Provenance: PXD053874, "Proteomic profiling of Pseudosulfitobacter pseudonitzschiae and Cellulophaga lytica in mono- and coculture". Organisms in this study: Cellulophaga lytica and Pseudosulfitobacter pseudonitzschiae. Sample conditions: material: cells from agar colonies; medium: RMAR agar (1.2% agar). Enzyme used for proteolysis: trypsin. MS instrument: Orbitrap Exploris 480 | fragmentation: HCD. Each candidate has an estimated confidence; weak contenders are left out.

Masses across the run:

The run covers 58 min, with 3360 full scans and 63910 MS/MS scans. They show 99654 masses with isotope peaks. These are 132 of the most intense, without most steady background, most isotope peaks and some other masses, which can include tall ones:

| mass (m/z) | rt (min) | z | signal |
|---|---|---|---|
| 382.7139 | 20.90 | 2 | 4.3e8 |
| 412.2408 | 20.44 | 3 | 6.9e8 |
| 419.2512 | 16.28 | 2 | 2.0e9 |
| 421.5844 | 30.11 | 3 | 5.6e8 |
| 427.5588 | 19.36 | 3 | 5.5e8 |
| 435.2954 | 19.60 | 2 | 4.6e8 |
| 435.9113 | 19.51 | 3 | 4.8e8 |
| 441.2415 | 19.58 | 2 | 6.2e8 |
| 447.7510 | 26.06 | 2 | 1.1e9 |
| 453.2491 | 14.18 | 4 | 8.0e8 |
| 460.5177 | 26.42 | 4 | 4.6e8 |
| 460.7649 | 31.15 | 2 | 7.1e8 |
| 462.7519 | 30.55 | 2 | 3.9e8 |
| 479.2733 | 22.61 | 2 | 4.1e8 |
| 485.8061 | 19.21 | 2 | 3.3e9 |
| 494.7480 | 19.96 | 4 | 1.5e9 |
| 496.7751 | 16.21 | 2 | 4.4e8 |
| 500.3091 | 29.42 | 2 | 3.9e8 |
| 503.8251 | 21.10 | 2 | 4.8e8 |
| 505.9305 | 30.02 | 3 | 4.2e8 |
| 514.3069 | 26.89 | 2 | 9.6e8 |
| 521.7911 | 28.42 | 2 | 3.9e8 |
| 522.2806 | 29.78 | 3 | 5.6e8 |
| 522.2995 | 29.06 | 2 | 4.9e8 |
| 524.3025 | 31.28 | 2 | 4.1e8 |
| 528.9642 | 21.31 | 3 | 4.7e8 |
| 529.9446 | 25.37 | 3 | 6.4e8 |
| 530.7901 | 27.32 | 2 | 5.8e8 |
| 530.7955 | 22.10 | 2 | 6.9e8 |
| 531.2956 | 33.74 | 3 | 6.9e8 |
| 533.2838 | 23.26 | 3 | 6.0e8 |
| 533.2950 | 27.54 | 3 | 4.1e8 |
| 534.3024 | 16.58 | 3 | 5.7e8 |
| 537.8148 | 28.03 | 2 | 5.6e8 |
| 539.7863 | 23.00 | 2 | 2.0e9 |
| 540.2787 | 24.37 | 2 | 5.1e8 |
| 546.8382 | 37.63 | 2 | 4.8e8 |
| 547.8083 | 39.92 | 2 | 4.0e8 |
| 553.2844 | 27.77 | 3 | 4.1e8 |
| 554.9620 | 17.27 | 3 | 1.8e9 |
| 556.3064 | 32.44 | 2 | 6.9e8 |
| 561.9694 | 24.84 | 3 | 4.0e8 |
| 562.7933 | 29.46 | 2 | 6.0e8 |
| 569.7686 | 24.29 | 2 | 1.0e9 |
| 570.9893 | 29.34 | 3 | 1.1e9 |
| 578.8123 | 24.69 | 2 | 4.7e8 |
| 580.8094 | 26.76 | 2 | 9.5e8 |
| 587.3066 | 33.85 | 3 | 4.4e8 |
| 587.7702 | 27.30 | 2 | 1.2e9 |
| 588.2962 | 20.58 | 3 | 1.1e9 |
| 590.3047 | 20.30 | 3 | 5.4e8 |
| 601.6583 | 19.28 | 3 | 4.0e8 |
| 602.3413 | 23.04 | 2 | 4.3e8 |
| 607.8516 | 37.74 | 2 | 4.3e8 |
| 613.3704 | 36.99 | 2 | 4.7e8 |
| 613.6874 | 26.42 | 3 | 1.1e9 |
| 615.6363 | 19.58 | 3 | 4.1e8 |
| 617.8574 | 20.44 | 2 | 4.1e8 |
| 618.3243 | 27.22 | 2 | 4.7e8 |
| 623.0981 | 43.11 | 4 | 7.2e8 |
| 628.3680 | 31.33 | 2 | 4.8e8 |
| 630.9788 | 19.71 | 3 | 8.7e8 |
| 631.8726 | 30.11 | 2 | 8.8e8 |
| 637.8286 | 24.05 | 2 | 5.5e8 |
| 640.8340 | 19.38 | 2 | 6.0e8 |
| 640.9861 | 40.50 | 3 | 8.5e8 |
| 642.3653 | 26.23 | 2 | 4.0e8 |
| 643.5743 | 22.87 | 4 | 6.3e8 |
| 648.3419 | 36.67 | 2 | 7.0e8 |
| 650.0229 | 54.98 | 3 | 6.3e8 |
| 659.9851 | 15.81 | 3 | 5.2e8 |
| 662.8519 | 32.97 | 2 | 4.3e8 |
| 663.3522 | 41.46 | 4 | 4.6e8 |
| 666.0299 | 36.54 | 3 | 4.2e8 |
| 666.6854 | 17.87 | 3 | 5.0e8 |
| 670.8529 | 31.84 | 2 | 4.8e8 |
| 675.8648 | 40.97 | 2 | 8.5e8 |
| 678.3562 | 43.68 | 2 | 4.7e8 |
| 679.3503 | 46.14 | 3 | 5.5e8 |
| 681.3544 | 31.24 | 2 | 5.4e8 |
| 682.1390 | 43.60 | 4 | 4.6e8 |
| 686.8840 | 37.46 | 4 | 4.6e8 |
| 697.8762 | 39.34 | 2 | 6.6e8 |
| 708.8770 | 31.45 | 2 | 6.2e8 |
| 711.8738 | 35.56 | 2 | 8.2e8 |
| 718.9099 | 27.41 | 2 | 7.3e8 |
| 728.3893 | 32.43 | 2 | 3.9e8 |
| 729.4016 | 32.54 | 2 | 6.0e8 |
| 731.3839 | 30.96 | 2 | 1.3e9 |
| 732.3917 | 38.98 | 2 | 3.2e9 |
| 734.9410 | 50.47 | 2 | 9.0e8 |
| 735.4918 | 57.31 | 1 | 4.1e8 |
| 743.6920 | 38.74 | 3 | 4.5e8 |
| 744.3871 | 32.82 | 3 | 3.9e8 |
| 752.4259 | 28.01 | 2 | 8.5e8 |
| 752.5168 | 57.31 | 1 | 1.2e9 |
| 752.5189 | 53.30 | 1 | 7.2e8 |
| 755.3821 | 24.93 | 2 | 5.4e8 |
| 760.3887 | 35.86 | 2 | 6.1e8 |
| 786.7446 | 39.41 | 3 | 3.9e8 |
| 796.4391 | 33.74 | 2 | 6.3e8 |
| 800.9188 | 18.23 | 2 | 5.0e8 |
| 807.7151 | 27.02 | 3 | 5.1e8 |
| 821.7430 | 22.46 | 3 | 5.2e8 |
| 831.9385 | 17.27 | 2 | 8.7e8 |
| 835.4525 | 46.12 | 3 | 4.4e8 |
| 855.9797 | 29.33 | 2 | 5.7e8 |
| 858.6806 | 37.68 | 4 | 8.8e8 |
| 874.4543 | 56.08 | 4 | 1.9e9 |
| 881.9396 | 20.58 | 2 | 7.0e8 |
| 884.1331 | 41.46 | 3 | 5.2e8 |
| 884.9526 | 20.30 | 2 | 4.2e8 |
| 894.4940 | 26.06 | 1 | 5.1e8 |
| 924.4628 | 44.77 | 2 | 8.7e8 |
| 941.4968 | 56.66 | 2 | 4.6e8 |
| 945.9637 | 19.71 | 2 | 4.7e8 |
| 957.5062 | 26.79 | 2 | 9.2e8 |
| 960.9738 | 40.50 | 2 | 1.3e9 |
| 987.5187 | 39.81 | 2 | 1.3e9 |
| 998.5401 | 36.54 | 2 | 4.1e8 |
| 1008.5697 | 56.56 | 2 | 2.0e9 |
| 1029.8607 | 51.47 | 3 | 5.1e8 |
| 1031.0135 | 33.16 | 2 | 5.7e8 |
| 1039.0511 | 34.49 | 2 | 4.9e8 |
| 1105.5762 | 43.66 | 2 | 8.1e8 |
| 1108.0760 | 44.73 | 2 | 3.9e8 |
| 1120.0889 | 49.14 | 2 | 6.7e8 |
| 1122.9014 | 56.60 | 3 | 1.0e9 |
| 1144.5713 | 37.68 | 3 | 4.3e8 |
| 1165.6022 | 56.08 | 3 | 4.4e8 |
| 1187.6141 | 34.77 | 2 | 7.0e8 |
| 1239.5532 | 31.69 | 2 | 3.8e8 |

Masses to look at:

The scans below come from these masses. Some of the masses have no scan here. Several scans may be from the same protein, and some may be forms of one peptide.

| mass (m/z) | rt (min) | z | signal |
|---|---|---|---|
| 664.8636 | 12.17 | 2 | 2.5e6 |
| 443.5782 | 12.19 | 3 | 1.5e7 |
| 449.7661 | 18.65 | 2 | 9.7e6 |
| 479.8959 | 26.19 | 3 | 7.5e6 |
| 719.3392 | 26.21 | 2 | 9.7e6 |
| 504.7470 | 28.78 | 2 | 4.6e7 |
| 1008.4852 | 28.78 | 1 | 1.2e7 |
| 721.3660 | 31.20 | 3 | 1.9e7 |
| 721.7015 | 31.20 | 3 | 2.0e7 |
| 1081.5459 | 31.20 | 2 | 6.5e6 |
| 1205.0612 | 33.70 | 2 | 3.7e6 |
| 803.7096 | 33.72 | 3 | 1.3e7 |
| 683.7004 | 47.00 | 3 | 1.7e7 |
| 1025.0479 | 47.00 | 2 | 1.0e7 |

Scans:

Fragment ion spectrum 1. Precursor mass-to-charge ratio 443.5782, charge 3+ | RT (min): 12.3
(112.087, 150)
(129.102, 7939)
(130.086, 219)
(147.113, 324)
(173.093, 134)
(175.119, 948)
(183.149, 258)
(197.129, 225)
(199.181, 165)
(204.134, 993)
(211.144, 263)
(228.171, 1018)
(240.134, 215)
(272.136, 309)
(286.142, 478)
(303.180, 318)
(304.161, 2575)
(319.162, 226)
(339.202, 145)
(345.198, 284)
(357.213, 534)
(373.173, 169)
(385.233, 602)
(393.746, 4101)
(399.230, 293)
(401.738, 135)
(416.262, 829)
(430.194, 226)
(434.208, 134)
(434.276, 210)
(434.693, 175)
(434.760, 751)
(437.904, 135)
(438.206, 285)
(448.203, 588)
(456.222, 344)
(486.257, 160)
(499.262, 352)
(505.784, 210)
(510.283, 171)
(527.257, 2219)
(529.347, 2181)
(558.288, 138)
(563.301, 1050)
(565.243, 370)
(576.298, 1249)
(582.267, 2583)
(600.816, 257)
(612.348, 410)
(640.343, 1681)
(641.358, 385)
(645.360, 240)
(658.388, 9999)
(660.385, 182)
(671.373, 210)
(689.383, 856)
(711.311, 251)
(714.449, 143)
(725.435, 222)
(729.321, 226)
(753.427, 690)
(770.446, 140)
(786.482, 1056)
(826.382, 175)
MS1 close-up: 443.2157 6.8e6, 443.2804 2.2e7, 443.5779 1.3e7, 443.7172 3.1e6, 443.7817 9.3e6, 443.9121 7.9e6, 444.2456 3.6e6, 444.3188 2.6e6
Peptide call: RDPSAIIKEDGK
Conf.: 0.99
From: Glycosyl hydrolase family 32 domain protein (Celly_0406, F0RIB5)
Fragment matches: 112.087 = immonium R-NH3, 129.102 = y1-H2O, 130.086 = y1-NH3, 147.113 = y1, 204.134 = y2, 272.136 = b2, 319.162 = y3, 345.198 = y6(2+), 373.173 = internal-KED, 401.738 = y7(2+), 430.194 = y4-H2O, 437.904 = prec-NH3(3+), 438.206 = b4-H2O, 448.203 = y4, 456.222 = b4, 486.257 = internal-IKED, 499.262 = a5, 505.784 = b9(2+), 527.257 = b5, 558.288 = y5-H2O, 563.301 = b10(2+), 576.298 = y5, 612.348 = a6, 640.343 = b6, 671.373 = y6-H2O, 689.383 = y6, 725.435 = a7, 753.427 = b7
Probably co-isolated: VKELLQR [z=2] - 175.119 = y1, 228.171 = b2, 303.180 = y2, 357.213 = b3, 416.262 = y3, 529.347 = y4, 658.388 = y5, 786.482 = y6

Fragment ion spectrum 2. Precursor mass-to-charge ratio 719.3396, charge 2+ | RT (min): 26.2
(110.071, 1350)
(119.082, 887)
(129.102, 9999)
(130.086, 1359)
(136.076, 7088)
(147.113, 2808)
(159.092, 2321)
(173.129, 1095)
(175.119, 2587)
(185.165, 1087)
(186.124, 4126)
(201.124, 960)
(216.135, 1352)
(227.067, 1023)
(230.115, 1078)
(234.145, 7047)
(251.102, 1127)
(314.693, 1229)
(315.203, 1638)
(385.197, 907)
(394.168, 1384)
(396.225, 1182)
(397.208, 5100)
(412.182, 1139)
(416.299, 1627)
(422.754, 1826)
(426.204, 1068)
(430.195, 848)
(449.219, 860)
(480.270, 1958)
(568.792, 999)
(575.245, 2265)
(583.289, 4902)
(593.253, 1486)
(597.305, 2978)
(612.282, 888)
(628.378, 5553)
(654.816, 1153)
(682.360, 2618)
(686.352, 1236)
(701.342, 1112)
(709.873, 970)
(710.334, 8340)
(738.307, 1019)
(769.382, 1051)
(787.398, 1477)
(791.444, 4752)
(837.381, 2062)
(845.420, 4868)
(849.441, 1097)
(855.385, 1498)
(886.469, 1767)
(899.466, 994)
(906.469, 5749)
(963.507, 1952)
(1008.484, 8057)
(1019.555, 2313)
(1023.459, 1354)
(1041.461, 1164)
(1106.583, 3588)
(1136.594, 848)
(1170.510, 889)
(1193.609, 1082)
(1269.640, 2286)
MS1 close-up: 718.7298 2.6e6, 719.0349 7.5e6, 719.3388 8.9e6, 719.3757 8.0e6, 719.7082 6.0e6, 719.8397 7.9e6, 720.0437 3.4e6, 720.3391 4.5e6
Peptide call: EDGKYYVWYSK
Conf.: 0.99
From: Glycosyl hydrolase family 32 domain protein (Celly_0406, F0RIB5)
Fragment matches: 129.102 = y1-H2O, 130.086 = y1-NH3, 136.076 = immonium Y, 147.113 = y1, 159.092 = immonium W, 186.124 = internal-GK, 216.135 = y2-H2O, 227.067 = b2-H2O, 234.145 = y2, 251.102 = internal-YS, 397.208 = y3, 412.182 = b4-H2O, 426.204 = internal-YYV, 430.195 = b4, 449.219 = internal-YVW, 568.792 = y8(2+), 575.245 = b5-H2O, 583.289 = y4, 593.253 = b5, 597.305 = y9(2+), 612.282 = internal-YYVW, 654.816 = y10(2+), 682.360 = y5, 710.334 = prec-H2O(2+), 738.307 = b6-H2O, 837.381 = b7-H2O, 845.420 = y6, 855.385 = b7, 1008.484 = y7, 1023.459 = b8-H2O, 1041.461 = b8, 1136.594 = y8, 1193.609 = y9
Probably co-isolated: TQKDNVTVYSIDYPDLKR [z=3] - 175.119 = y1, 230.115 = b2, 416.299 = y3, 628.378 = y5, 686.352 = b6, 787.398 = b7, 791.444 = y6, 886.469 = b8, 906.469 = y7, 1019.555 = y8, 1106.583 = y9

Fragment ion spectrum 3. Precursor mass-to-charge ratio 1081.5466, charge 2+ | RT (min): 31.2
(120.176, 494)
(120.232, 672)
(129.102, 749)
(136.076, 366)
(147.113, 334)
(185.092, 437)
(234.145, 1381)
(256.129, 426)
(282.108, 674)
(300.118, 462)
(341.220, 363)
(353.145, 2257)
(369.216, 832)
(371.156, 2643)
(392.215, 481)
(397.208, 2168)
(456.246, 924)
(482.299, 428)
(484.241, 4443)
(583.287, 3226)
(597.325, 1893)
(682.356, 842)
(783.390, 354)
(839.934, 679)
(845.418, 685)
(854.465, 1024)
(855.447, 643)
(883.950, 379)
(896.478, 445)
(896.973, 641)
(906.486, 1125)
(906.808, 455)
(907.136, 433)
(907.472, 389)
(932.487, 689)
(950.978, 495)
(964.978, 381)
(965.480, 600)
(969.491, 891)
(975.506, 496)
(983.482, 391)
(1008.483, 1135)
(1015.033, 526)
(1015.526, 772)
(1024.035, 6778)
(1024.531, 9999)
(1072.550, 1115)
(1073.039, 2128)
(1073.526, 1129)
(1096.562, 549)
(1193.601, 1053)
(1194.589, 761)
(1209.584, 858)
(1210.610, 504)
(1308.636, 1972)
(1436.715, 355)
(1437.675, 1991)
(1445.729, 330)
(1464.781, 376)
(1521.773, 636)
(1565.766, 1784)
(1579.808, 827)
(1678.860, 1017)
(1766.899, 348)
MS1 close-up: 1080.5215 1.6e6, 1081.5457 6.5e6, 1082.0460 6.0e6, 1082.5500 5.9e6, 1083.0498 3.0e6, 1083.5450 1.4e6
Relative to scan 2, the neutral mass is about 724.41 Da heavier. The peaks in common include scan 2's y1, y2, y3, y4, y5, y6, y7 and y9. Shifted by that mass: that scan's b7 to 1579.808 (b14 here).
Peptide call: DPSAIIKEDGKYYVWYSK
Conf.: 0.99
From: Glycosyl hydrolase family 32 domain protein (Celly_0406, F0RIB5)
Fragment matches: 129.102 = y1-H2O, 136.076 = immonium Y, 147.113 = y1, 185.092 = a2, 234.145 = y2, 256.129 = internal-PSA, 282.108 = b3-H2O, 300.118 = b3, 353.145 = b4-H2O, 369.216 = internal-PSAI, 371.156 = b4, 397.208 = y3, 456.246 = a5, 482.299 = internal-PSAII, 484.241 = b5, 583.287 = y4, 597.325 = b6, 682.356 = y5, 783.390 = y12(2+), 839.934 = y13(2+), 845.418 = y6, 854.465 = b8, 896.478 = y14(2+), 896.973 = y14(2+) 13C, 964.978 = b16(2+), 965.480 = b16(2+) 13C, 969.491 = b9, 975.506 = y16(2+), 1008.483 = y7, 1015.033 = y17-H2O(2+), 1015.526 = y17-NH3(2+), 1024.035 = y17(2+), 1024.531 = y17(2+) 13C, 1072.550 = prec-H2O(2+), 1073.039 = prec-NH3(2+), 1193.601 = y9, 1308.636 = y10, 1437.675 = y11, 1565.766 = y12, 1579.808 = b14, 1678.860 = y13

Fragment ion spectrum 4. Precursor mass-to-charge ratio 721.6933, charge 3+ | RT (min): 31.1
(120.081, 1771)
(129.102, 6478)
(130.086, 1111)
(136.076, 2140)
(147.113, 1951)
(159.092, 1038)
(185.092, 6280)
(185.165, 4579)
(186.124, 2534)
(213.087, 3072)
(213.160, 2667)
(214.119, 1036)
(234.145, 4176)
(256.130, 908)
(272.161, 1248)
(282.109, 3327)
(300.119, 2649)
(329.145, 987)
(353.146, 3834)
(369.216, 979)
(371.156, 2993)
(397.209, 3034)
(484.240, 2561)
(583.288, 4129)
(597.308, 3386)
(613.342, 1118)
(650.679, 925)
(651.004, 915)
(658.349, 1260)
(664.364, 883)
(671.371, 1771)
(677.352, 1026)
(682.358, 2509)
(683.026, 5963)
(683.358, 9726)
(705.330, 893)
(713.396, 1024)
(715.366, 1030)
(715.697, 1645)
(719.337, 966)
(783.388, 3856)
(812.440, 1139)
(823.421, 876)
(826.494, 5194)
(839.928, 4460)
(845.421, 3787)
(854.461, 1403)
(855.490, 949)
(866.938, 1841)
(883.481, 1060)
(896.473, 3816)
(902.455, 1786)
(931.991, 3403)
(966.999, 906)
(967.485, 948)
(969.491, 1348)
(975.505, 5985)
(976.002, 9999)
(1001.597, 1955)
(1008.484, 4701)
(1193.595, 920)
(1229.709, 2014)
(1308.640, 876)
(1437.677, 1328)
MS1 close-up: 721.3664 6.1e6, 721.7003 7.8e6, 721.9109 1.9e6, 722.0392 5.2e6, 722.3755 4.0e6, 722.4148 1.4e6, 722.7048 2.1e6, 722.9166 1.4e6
Peptide call: DPSAIIKEDGKYYVWYSK picked at isotope +1
Conf.: 0.90
From: Glycosyl hydrolase family 32 domain protein (Celly_0406, F0RIB5)
Fragment matches: 129.102 = y1-H2O, 130.086 = y1-NH3, 136.076 = immonium Y, 147.113 = y1, 159.092 = immonium W, 185.092 = a2, 186.124 = internal-GK, 213.087 = b2, 234.145 = y2, 256.130 = internal-PSA, 272.161 = internal-SAI, 282.109 = b3-H2O, 300.119 = b3, 353.146 = b4-H2O, 369.216 = internal-PSAI, 371.156 = b4, 397.209 = y3, 484.240 = b5, 583.288 = y4, 597.308 = y9(2+), 682.358 = y5, 683.026 = y17(3+), 683.358 = y17(3+) 13C, 715.366 = prec-H2O(3+), 715.697 = prec-NH3(3+), 719.337 = y11(2+), 783.388 = y12(2+), 839.928 = y13(2+), 845.421 = y6, 854.461 = b8, 896.473 = y14(2+), 931.991 = y15(2+), 966.999 = y16-NH3(2+), 969.491 = b9, 975.505 = y16(2+), 976.002 = y16(2+) 13C, 1008.484 = y7, 1193.595 = y9, 1308.640 = y10, 1437.677 = y11

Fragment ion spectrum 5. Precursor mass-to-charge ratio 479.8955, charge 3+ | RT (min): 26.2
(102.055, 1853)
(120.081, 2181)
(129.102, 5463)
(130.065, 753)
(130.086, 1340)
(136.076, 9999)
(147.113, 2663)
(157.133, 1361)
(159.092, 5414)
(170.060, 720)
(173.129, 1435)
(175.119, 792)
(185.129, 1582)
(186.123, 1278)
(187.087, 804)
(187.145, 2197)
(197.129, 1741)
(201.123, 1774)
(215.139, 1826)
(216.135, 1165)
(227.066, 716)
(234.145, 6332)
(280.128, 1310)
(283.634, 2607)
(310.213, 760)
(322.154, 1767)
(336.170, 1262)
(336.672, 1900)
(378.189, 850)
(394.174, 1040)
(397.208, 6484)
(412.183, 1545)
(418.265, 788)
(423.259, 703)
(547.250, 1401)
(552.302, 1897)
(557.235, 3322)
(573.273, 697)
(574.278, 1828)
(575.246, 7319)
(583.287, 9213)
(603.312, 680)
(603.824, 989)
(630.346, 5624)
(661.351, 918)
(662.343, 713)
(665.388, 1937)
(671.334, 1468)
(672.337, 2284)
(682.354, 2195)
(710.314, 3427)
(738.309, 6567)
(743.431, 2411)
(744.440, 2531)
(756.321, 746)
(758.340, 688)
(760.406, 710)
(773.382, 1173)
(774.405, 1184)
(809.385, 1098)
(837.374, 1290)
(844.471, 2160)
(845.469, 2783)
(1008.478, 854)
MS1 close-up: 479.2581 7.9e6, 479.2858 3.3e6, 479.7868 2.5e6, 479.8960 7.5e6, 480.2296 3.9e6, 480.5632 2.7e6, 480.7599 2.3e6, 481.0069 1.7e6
The same neutral mass as scan 2, at another charge and at about the same time. Shared peaks include that scan's y1, y2, y3, y4, y5 and y7.
Peptide call: EDGKYYVWYSK
Conf.: 0.99
From: Glycosyl hydrolase family 32 domain protein (Celly_0406, F0RIB5)
Fragment matches: 102.055 = a1, 129.102 = y1-H2O, 130.086 = y1-NH3, 136.076 = immonium Y, 147.113 = y1, 159.092 = immonium W, 186.123 = internal-GK, 216.135 = y2-H2O, 227.066 = b2-H2O, 234.145 = y2, 283.634 = y4-NH3(2+), 397.208 = y3, 412.183 = b4-H2O, 575.246 = b5-H2O, 583.287 = y4, 682.354 = y5, 738.309 = b6-H2O, 756.321 = b6, 837.374 = b7-H2O, 1008.478 = y7
Probably co-isolated: KKTTSDLLEYIK [z=3] - 423.259 = y3, 552.302 = y4, 661.351 = b6, 665.388 = y5

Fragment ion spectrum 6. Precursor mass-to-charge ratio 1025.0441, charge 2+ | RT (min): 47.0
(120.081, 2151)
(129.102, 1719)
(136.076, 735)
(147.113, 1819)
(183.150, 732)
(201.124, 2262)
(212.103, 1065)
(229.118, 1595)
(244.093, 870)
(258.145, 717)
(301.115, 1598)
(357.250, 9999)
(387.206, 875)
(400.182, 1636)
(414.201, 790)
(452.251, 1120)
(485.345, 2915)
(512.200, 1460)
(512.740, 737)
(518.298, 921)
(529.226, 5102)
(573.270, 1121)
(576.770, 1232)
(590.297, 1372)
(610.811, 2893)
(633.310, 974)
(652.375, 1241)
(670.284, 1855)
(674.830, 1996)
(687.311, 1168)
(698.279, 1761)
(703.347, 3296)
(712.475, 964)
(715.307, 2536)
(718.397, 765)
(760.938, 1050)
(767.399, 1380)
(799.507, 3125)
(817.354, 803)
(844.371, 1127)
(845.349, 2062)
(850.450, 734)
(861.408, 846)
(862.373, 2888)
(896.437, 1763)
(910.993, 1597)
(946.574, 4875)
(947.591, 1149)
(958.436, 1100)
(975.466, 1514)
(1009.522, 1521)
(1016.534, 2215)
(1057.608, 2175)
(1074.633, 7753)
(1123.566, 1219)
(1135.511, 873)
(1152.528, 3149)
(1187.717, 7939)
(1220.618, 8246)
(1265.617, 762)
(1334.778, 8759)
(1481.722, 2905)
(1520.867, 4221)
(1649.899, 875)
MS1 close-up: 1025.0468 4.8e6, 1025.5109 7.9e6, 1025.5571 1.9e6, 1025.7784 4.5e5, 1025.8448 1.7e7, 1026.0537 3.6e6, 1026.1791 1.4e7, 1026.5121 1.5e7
Peptide call: DLGNEWFIQFSNLKPLK
Conf.: 0.99
From: Glycosyl hydrolase family 32 domain protein (Celly_0406, F0RIB5)
Fragment matches: 120.081 = immonium F, 129.102 = y1-H2O, 147.113 = y1, 201.124 = a2, 229.118 = b2, 244.093 = internal-NE, 258.145 = a3, 301.115 = internal-GNE, 357.250 = y3, 400.182 = b4, 414.201 = internal-LGNE, 485.345 = y4, 512.200 = b5-NH3, 529.226 = b5, 687.311 = a6, 698.279 = b6-NH3, 712.475 = y6, 715.307 = b6, 760.938 = y12(2+), 799.507 = y7, 844.371 = b7-H2O, 845.349 = b7-NH3, 862.373 = b7, 910.993 = y15(2+), 946.574 = y8, 958.436 = b8-NH3, 975.466 = b8, 1016.534 = prec-NH3(2+), 1057.608 = y9-NH3, 1074.633 = y9, 1187.717 = y10, 1334.778 = y11, 1520.867 = y12, 1649.899 = y13
Probably co-isolated: VASFINDNYQITGAVFNPNLEDSLSFAK [z=3] - 452.251 = y4, 518.298 = b5, 767.399 = y7, 861.408 = b8, 896.437 = y8, 1009.522 = y9, 1123.566 = y10, 1152.528 = b10, 1220.618 = y11, 1265.617 = b11, 1481.722 = y13

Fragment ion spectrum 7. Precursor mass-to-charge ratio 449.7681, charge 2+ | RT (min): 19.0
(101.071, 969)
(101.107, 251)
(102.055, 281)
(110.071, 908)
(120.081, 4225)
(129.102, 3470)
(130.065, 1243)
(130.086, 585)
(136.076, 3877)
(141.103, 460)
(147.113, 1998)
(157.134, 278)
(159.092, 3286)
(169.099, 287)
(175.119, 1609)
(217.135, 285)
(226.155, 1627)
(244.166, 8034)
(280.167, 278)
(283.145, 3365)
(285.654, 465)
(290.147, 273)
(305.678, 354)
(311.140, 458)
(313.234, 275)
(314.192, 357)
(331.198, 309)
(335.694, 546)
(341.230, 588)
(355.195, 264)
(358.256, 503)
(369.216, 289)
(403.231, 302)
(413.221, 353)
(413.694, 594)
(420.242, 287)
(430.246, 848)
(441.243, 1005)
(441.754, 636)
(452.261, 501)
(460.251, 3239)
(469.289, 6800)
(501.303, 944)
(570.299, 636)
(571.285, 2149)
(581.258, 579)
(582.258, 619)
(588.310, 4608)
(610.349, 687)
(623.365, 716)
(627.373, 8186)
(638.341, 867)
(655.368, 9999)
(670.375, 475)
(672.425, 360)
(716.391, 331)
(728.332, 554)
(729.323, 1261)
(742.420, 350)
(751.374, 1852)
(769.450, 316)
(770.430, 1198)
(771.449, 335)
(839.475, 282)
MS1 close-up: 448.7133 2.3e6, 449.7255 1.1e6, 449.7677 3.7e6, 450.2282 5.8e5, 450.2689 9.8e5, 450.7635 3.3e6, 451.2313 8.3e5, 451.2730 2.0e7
Peptide call: RALQWPK
Conf.: 0.99
From: Glycosyl hydrolase family 32 domain protein (Celly_0406, F0RIB5)
Fragment matches: 101.071 = immonium Q, 101.107 = immonium K, 129.102 = y1-H2O, 130.086 = y1-NH3, 147.113 = y1, 159.092 = immonium W, 226.155 = y2-H2O, 244.166 = y2, 313.234 = a3, 341.230 = b3, 413.221 = y3-NH3, 430.246 = y3, 452.261 = b4-NH3, 469.289 = b4, 627.373 = a5, 638.341 = b5-NH3, 655.368 = b5, 742.420 = y6

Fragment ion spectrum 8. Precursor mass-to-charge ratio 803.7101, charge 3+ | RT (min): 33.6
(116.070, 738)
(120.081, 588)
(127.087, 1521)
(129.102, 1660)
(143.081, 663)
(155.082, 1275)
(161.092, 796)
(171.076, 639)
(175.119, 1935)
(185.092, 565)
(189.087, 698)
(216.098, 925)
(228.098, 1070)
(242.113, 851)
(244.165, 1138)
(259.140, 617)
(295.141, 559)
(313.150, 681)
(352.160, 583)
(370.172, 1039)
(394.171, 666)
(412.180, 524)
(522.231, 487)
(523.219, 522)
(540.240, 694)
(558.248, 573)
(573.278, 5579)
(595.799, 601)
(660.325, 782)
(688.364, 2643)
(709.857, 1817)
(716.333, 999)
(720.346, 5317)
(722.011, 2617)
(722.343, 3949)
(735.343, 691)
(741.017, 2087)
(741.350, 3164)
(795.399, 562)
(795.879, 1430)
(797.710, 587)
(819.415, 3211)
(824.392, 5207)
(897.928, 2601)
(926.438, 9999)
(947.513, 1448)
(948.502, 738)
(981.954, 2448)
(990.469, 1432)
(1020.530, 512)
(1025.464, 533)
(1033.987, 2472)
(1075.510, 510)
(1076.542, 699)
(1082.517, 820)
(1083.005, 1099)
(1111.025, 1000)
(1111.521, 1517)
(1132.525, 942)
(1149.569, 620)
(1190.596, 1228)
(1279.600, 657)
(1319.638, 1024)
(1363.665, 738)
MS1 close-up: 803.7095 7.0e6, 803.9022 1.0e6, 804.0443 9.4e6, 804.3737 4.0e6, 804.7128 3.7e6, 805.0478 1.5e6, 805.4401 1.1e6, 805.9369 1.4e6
Peptide call: STGPSQGFGGDVENEKVFPWDR
Conf.: 0.99
From: Glycosyl hydrolase family 32 domain protein (Celly_0406, F0RIB5)
Fragment matches: 120.081 = immonium F, 127.087 = internal-GP-CO, 155.082 = internal-GP, 161.092 = a2, 171.076 = b2-H2O, 175.119 = y1, 185.092 = internal-PS, 189.087 = b2, 216.098 = internal-SQ, 228.098 = b3-H2O, 242.113 = internal-GPS, 295.141 = internal-PSQ-H2O, 313.150 = internal-PSQ, 352.160 = y5-NH3(2+), 370.172 = internal-GPSQ, 412.180 = b5-H2O, 540.240 = b6-H2O, 558.248 = b6, 573.278 = y4, 595.799 = y9(2+), 660.325 = y10(2+), 709.857 = y11(2+), 720.346 = y5, 722.011 = y19(3+), 722.343 = y19(3+) 13C, 741.017 = y20(3+), 741.350 = y20(3+) 13C, 795.879 = y13(2+), 797.710 = prec-H2O(3+), 819.415 = y6, 824.392 = y14(2+), 897.928 = y15(2+), 926.438 = y16(2+), 947.513 = y7, 981.954 = y17-NH3(2+), 990.469 = y17(2+), 1025.464 = y18-NH3(2+), 1033.987 = y18(2+), 1076.542 = y8, 1082.517 = y19(2+), 1111.025 = y20(2+), 1111.521 = y20(2+) 13C, 1190.596 = y9, 1319.638 = y10

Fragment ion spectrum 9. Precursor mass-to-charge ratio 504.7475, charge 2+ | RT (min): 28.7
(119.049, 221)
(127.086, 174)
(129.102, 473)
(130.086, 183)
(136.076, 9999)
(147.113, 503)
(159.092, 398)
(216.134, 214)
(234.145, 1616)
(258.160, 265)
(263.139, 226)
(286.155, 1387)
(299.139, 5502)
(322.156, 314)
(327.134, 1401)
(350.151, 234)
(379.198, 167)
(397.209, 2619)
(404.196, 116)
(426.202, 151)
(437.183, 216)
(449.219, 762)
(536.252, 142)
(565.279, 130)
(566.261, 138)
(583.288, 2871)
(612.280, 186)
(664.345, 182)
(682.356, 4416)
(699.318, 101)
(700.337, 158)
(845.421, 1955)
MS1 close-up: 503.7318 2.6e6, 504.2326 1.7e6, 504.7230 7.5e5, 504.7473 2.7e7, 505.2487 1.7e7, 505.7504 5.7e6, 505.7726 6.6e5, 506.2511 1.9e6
Compared with scan 2, the neutral mass is about 429.18 Da lighter. Recurring here: that scan's y1, y2, y3, y4, y5 and y6. Moved by the same mass: that scan's b7 to 426.202 (b3 here), b8 to 612.280 (b4 here).
Peptide call: YYVWYSK
Conf.: 0.99
From: Glycosyl hydrolase family 32 domain protein (Celly_0406, F0RIB5)
Fragment matches: 129.102 = y1-H2O, 130.086 = y1-NH3, 136.076 = immonium Y, 147.113 = y1, 159.092 = immonium W, 216.134 = y2-H2O, 234.145 = y2, 258.160 = internal-VW-CO, 263.139 = internal-YV, 286.155 = internal-VW, 299.139 = a2, 322.156 = internal-WY-CO, 327.134 = b2, 350.151 = internal-WY, 379.198 = y3-H2O, 397.209 = y3, 426.202 = b3, 437.183 = internal-WYS, 449.219 = internal-YVW, 536.252 = internal-VWYS, 565.279 = y4-H2O, 566.261 = y4-NH3, 583.288 = y4, 612.280 = b4, 664.345 = y5-H2O, 682.356 = y5, 845.421 = y6

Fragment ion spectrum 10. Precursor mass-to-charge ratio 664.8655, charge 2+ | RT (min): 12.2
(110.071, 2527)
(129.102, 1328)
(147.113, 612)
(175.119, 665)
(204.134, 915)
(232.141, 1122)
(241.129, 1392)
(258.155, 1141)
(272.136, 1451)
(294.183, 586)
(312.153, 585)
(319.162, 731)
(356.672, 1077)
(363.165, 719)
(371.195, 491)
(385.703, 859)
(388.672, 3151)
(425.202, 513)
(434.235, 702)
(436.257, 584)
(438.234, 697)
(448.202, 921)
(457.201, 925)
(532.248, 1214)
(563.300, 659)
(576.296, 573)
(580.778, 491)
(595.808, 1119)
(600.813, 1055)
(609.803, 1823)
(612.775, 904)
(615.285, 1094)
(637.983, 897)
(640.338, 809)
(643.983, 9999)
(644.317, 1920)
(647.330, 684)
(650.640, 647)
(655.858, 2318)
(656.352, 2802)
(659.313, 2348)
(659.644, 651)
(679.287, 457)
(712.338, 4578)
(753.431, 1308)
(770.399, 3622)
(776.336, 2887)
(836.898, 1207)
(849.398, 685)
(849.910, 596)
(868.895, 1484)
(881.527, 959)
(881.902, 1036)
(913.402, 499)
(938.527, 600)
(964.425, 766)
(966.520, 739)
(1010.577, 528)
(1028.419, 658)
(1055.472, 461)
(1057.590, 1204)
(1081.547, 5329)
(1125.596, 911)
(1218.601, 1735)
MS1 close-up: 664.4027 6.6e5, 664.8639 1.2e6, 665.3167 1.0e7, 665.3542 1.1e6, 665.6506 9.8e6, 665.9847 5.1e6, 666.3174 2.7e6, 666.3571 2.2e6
The same neutral mass as scan 1, in a different charge state and at about the same time. The peaks in common include that scan's b6, b7, b10(2+), y1, y2, y3, y4 and y5.
Peptide call: RDPSAIIKEDGK
Conf.: 0.99
From: Glycosyl hydrolase family 32 domain protein (Celly_0406, F0RIB5)
Fragment matches: 129.102 = y1-H2O, 147.113 = y1, 204.134 = y2, 272.136 = b2, 319.162 = y3, 448.202 = y4, 563.300 = b10(2+), 576.296 = y5, 640.338 = b6, 655.858 = prec-H2O(2+), 656.352 = prec-NH3(2+), 753.431 = b7, 881.527 = b8, 1010.577 = b9, 1057.590 = y10, 1125.596 = b10
Probably co-isolated: TRPVAMNPVDHPM[Oxidation]GGGEGR [z=3] - 175.119 = y1, 232.141 = y2, 258.155 = b2, 532.248 = y6, 679.287 = y7, 770.399 = b7, 776.336 = y8, 913.402 = y9, 966.520 = b9, 1028.419 = y10, 1081.547 = b10, 1218.601 = b11

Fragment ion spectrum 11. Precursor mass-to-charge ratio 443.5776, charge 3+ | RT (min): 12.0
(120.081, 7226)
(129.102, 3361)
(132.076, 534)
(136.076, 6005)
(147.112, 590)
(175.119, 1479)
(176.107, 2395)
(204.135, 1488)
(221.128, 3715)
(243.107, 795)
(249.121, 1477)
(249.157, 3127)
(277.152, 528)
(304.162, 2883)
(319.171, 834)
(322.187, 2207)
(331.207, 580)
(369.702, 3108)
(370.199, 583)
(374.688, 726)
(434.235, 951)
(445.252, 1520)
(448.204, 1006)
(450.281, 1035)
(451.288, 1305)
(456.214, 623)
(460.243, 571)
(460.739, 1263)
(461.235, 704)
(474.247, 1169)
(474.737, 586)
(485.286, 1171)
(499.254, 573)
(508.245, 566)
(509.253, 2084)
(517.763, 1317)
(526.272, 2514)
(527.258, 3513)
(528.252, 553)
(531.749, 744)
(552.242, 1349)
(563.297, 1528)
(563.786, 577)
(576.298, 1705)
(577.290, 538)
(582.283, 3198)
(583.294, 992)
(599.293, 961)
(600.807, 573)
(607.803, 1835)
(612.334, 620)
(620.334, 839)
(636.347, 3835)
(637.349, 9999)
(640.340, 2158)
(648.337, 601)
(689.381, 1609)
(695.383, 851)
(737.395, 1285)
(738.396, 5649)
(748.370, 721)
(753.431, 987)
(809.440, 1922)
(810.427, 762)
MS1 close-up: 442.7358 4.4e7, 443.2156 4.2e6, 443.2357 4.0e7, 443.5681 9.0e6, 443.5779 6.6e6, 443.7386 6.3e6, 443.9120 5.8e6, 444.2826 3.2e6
The same precursor as scan 1 and at about the same time. Recurring here: scan 1's b6, b7, b10(2+), y1, y2, y4, y5 and y6.
Peptide call: RDPSAIIKEDGK
Conf.: 0.99
From: Glycosyl hydrolase family 32 domain protein (Celly_0406, F0RIB5)
Fragment matches: 129.102 = y1-H2O, 147.112 = y1, 204.135 = y2, 448.204 = y4, 456.214 = b4, 509.253 = b5-H2O, 527.258 = b5, 563.297 = b10(2+), 576.298 = y5, 583.294 = b11-NH3(2+), 640.340 = b6, 689.381 = y6, 753.431 = b7

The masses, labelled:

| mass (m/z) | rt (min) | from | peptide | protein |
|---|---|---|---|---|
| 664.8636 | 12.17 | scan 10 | RDPSAIIKEDGK | Glycosyl hydrolase family 32 domain protein (F0RIB5) |
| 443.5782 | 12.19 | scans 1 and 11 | RDPSAIIKEDGK | Glycosyl hydrolase family 32 domain protein (F0RIB5) |
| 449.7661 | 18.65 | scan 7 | RALQWPK | Glycosyl hydrolase family 32 domain protein (F0RIB5) |
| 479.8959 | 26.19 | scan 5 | EDGKYYVWYSK | Glycosyl hydrolase family 32 domain protein (F0RIB5) |
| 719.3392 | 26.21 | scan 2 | EDGKYYVWYSK | Glycosyl hydrolase family 32 domain protein (F0RIB5) |
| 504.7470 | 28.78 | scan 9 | YYVWYSK | Glycosyl hydrolase family 32 domain protein (F0RIB5) |
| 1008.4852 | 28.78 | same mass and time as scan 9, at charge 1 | YYVWYSK | Glycosyl hydrolase family 32 domain protein (F0RIB5) |
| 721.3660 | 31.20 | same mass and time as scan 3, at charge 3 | DPSAIIKEDGKYYVWYSK | Glycosyl hydrolase family 32 domain protein (F0RIB5) |
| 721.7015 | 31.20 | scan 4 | DPSAIIKEDGKYYVWYSK picked at isotope +1 | Glycosyl hydrolase family 32 domain protein (F0RIB5) |
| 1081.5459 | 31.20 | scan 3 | DPSAIIKEDGKYYVWYSK | Glycosyl hydrolase family 32 domain protein (F0RIB5) |
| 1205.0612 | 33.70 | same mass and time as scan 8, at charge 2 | STGPSQGFGGDVENEKVFPWDR | Glycosyl hydrolase family 32 domain protein (F0RIB5) |
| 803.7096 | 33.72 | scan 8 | STGPSQGFGGDVENEKVFPWDR | Glycosyl hydrolase family 32 domain protein (F0RIB5) |
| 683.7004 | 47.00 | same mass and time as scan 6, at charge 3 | DLGNEWFIQFSNLKPLK | Glycosyl hydrolase family 32 domain protein (F0RIB5) |
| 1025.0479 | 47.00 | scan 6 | DLGNEWFIQFSNLKPLK | Glycosyl hydrolase family 32 domain protein (F0RIB5) |

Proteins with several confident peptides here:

- Scans 1, 2, 3, 4, 5, 6, 7, 8, 9, 10 and 11: 7 peptides of Glycosyl hydrolase family 32 domain protein (Celly_0406, F0RIB5). These scans cover residues 61-84 and 96-136 of its 408 residues.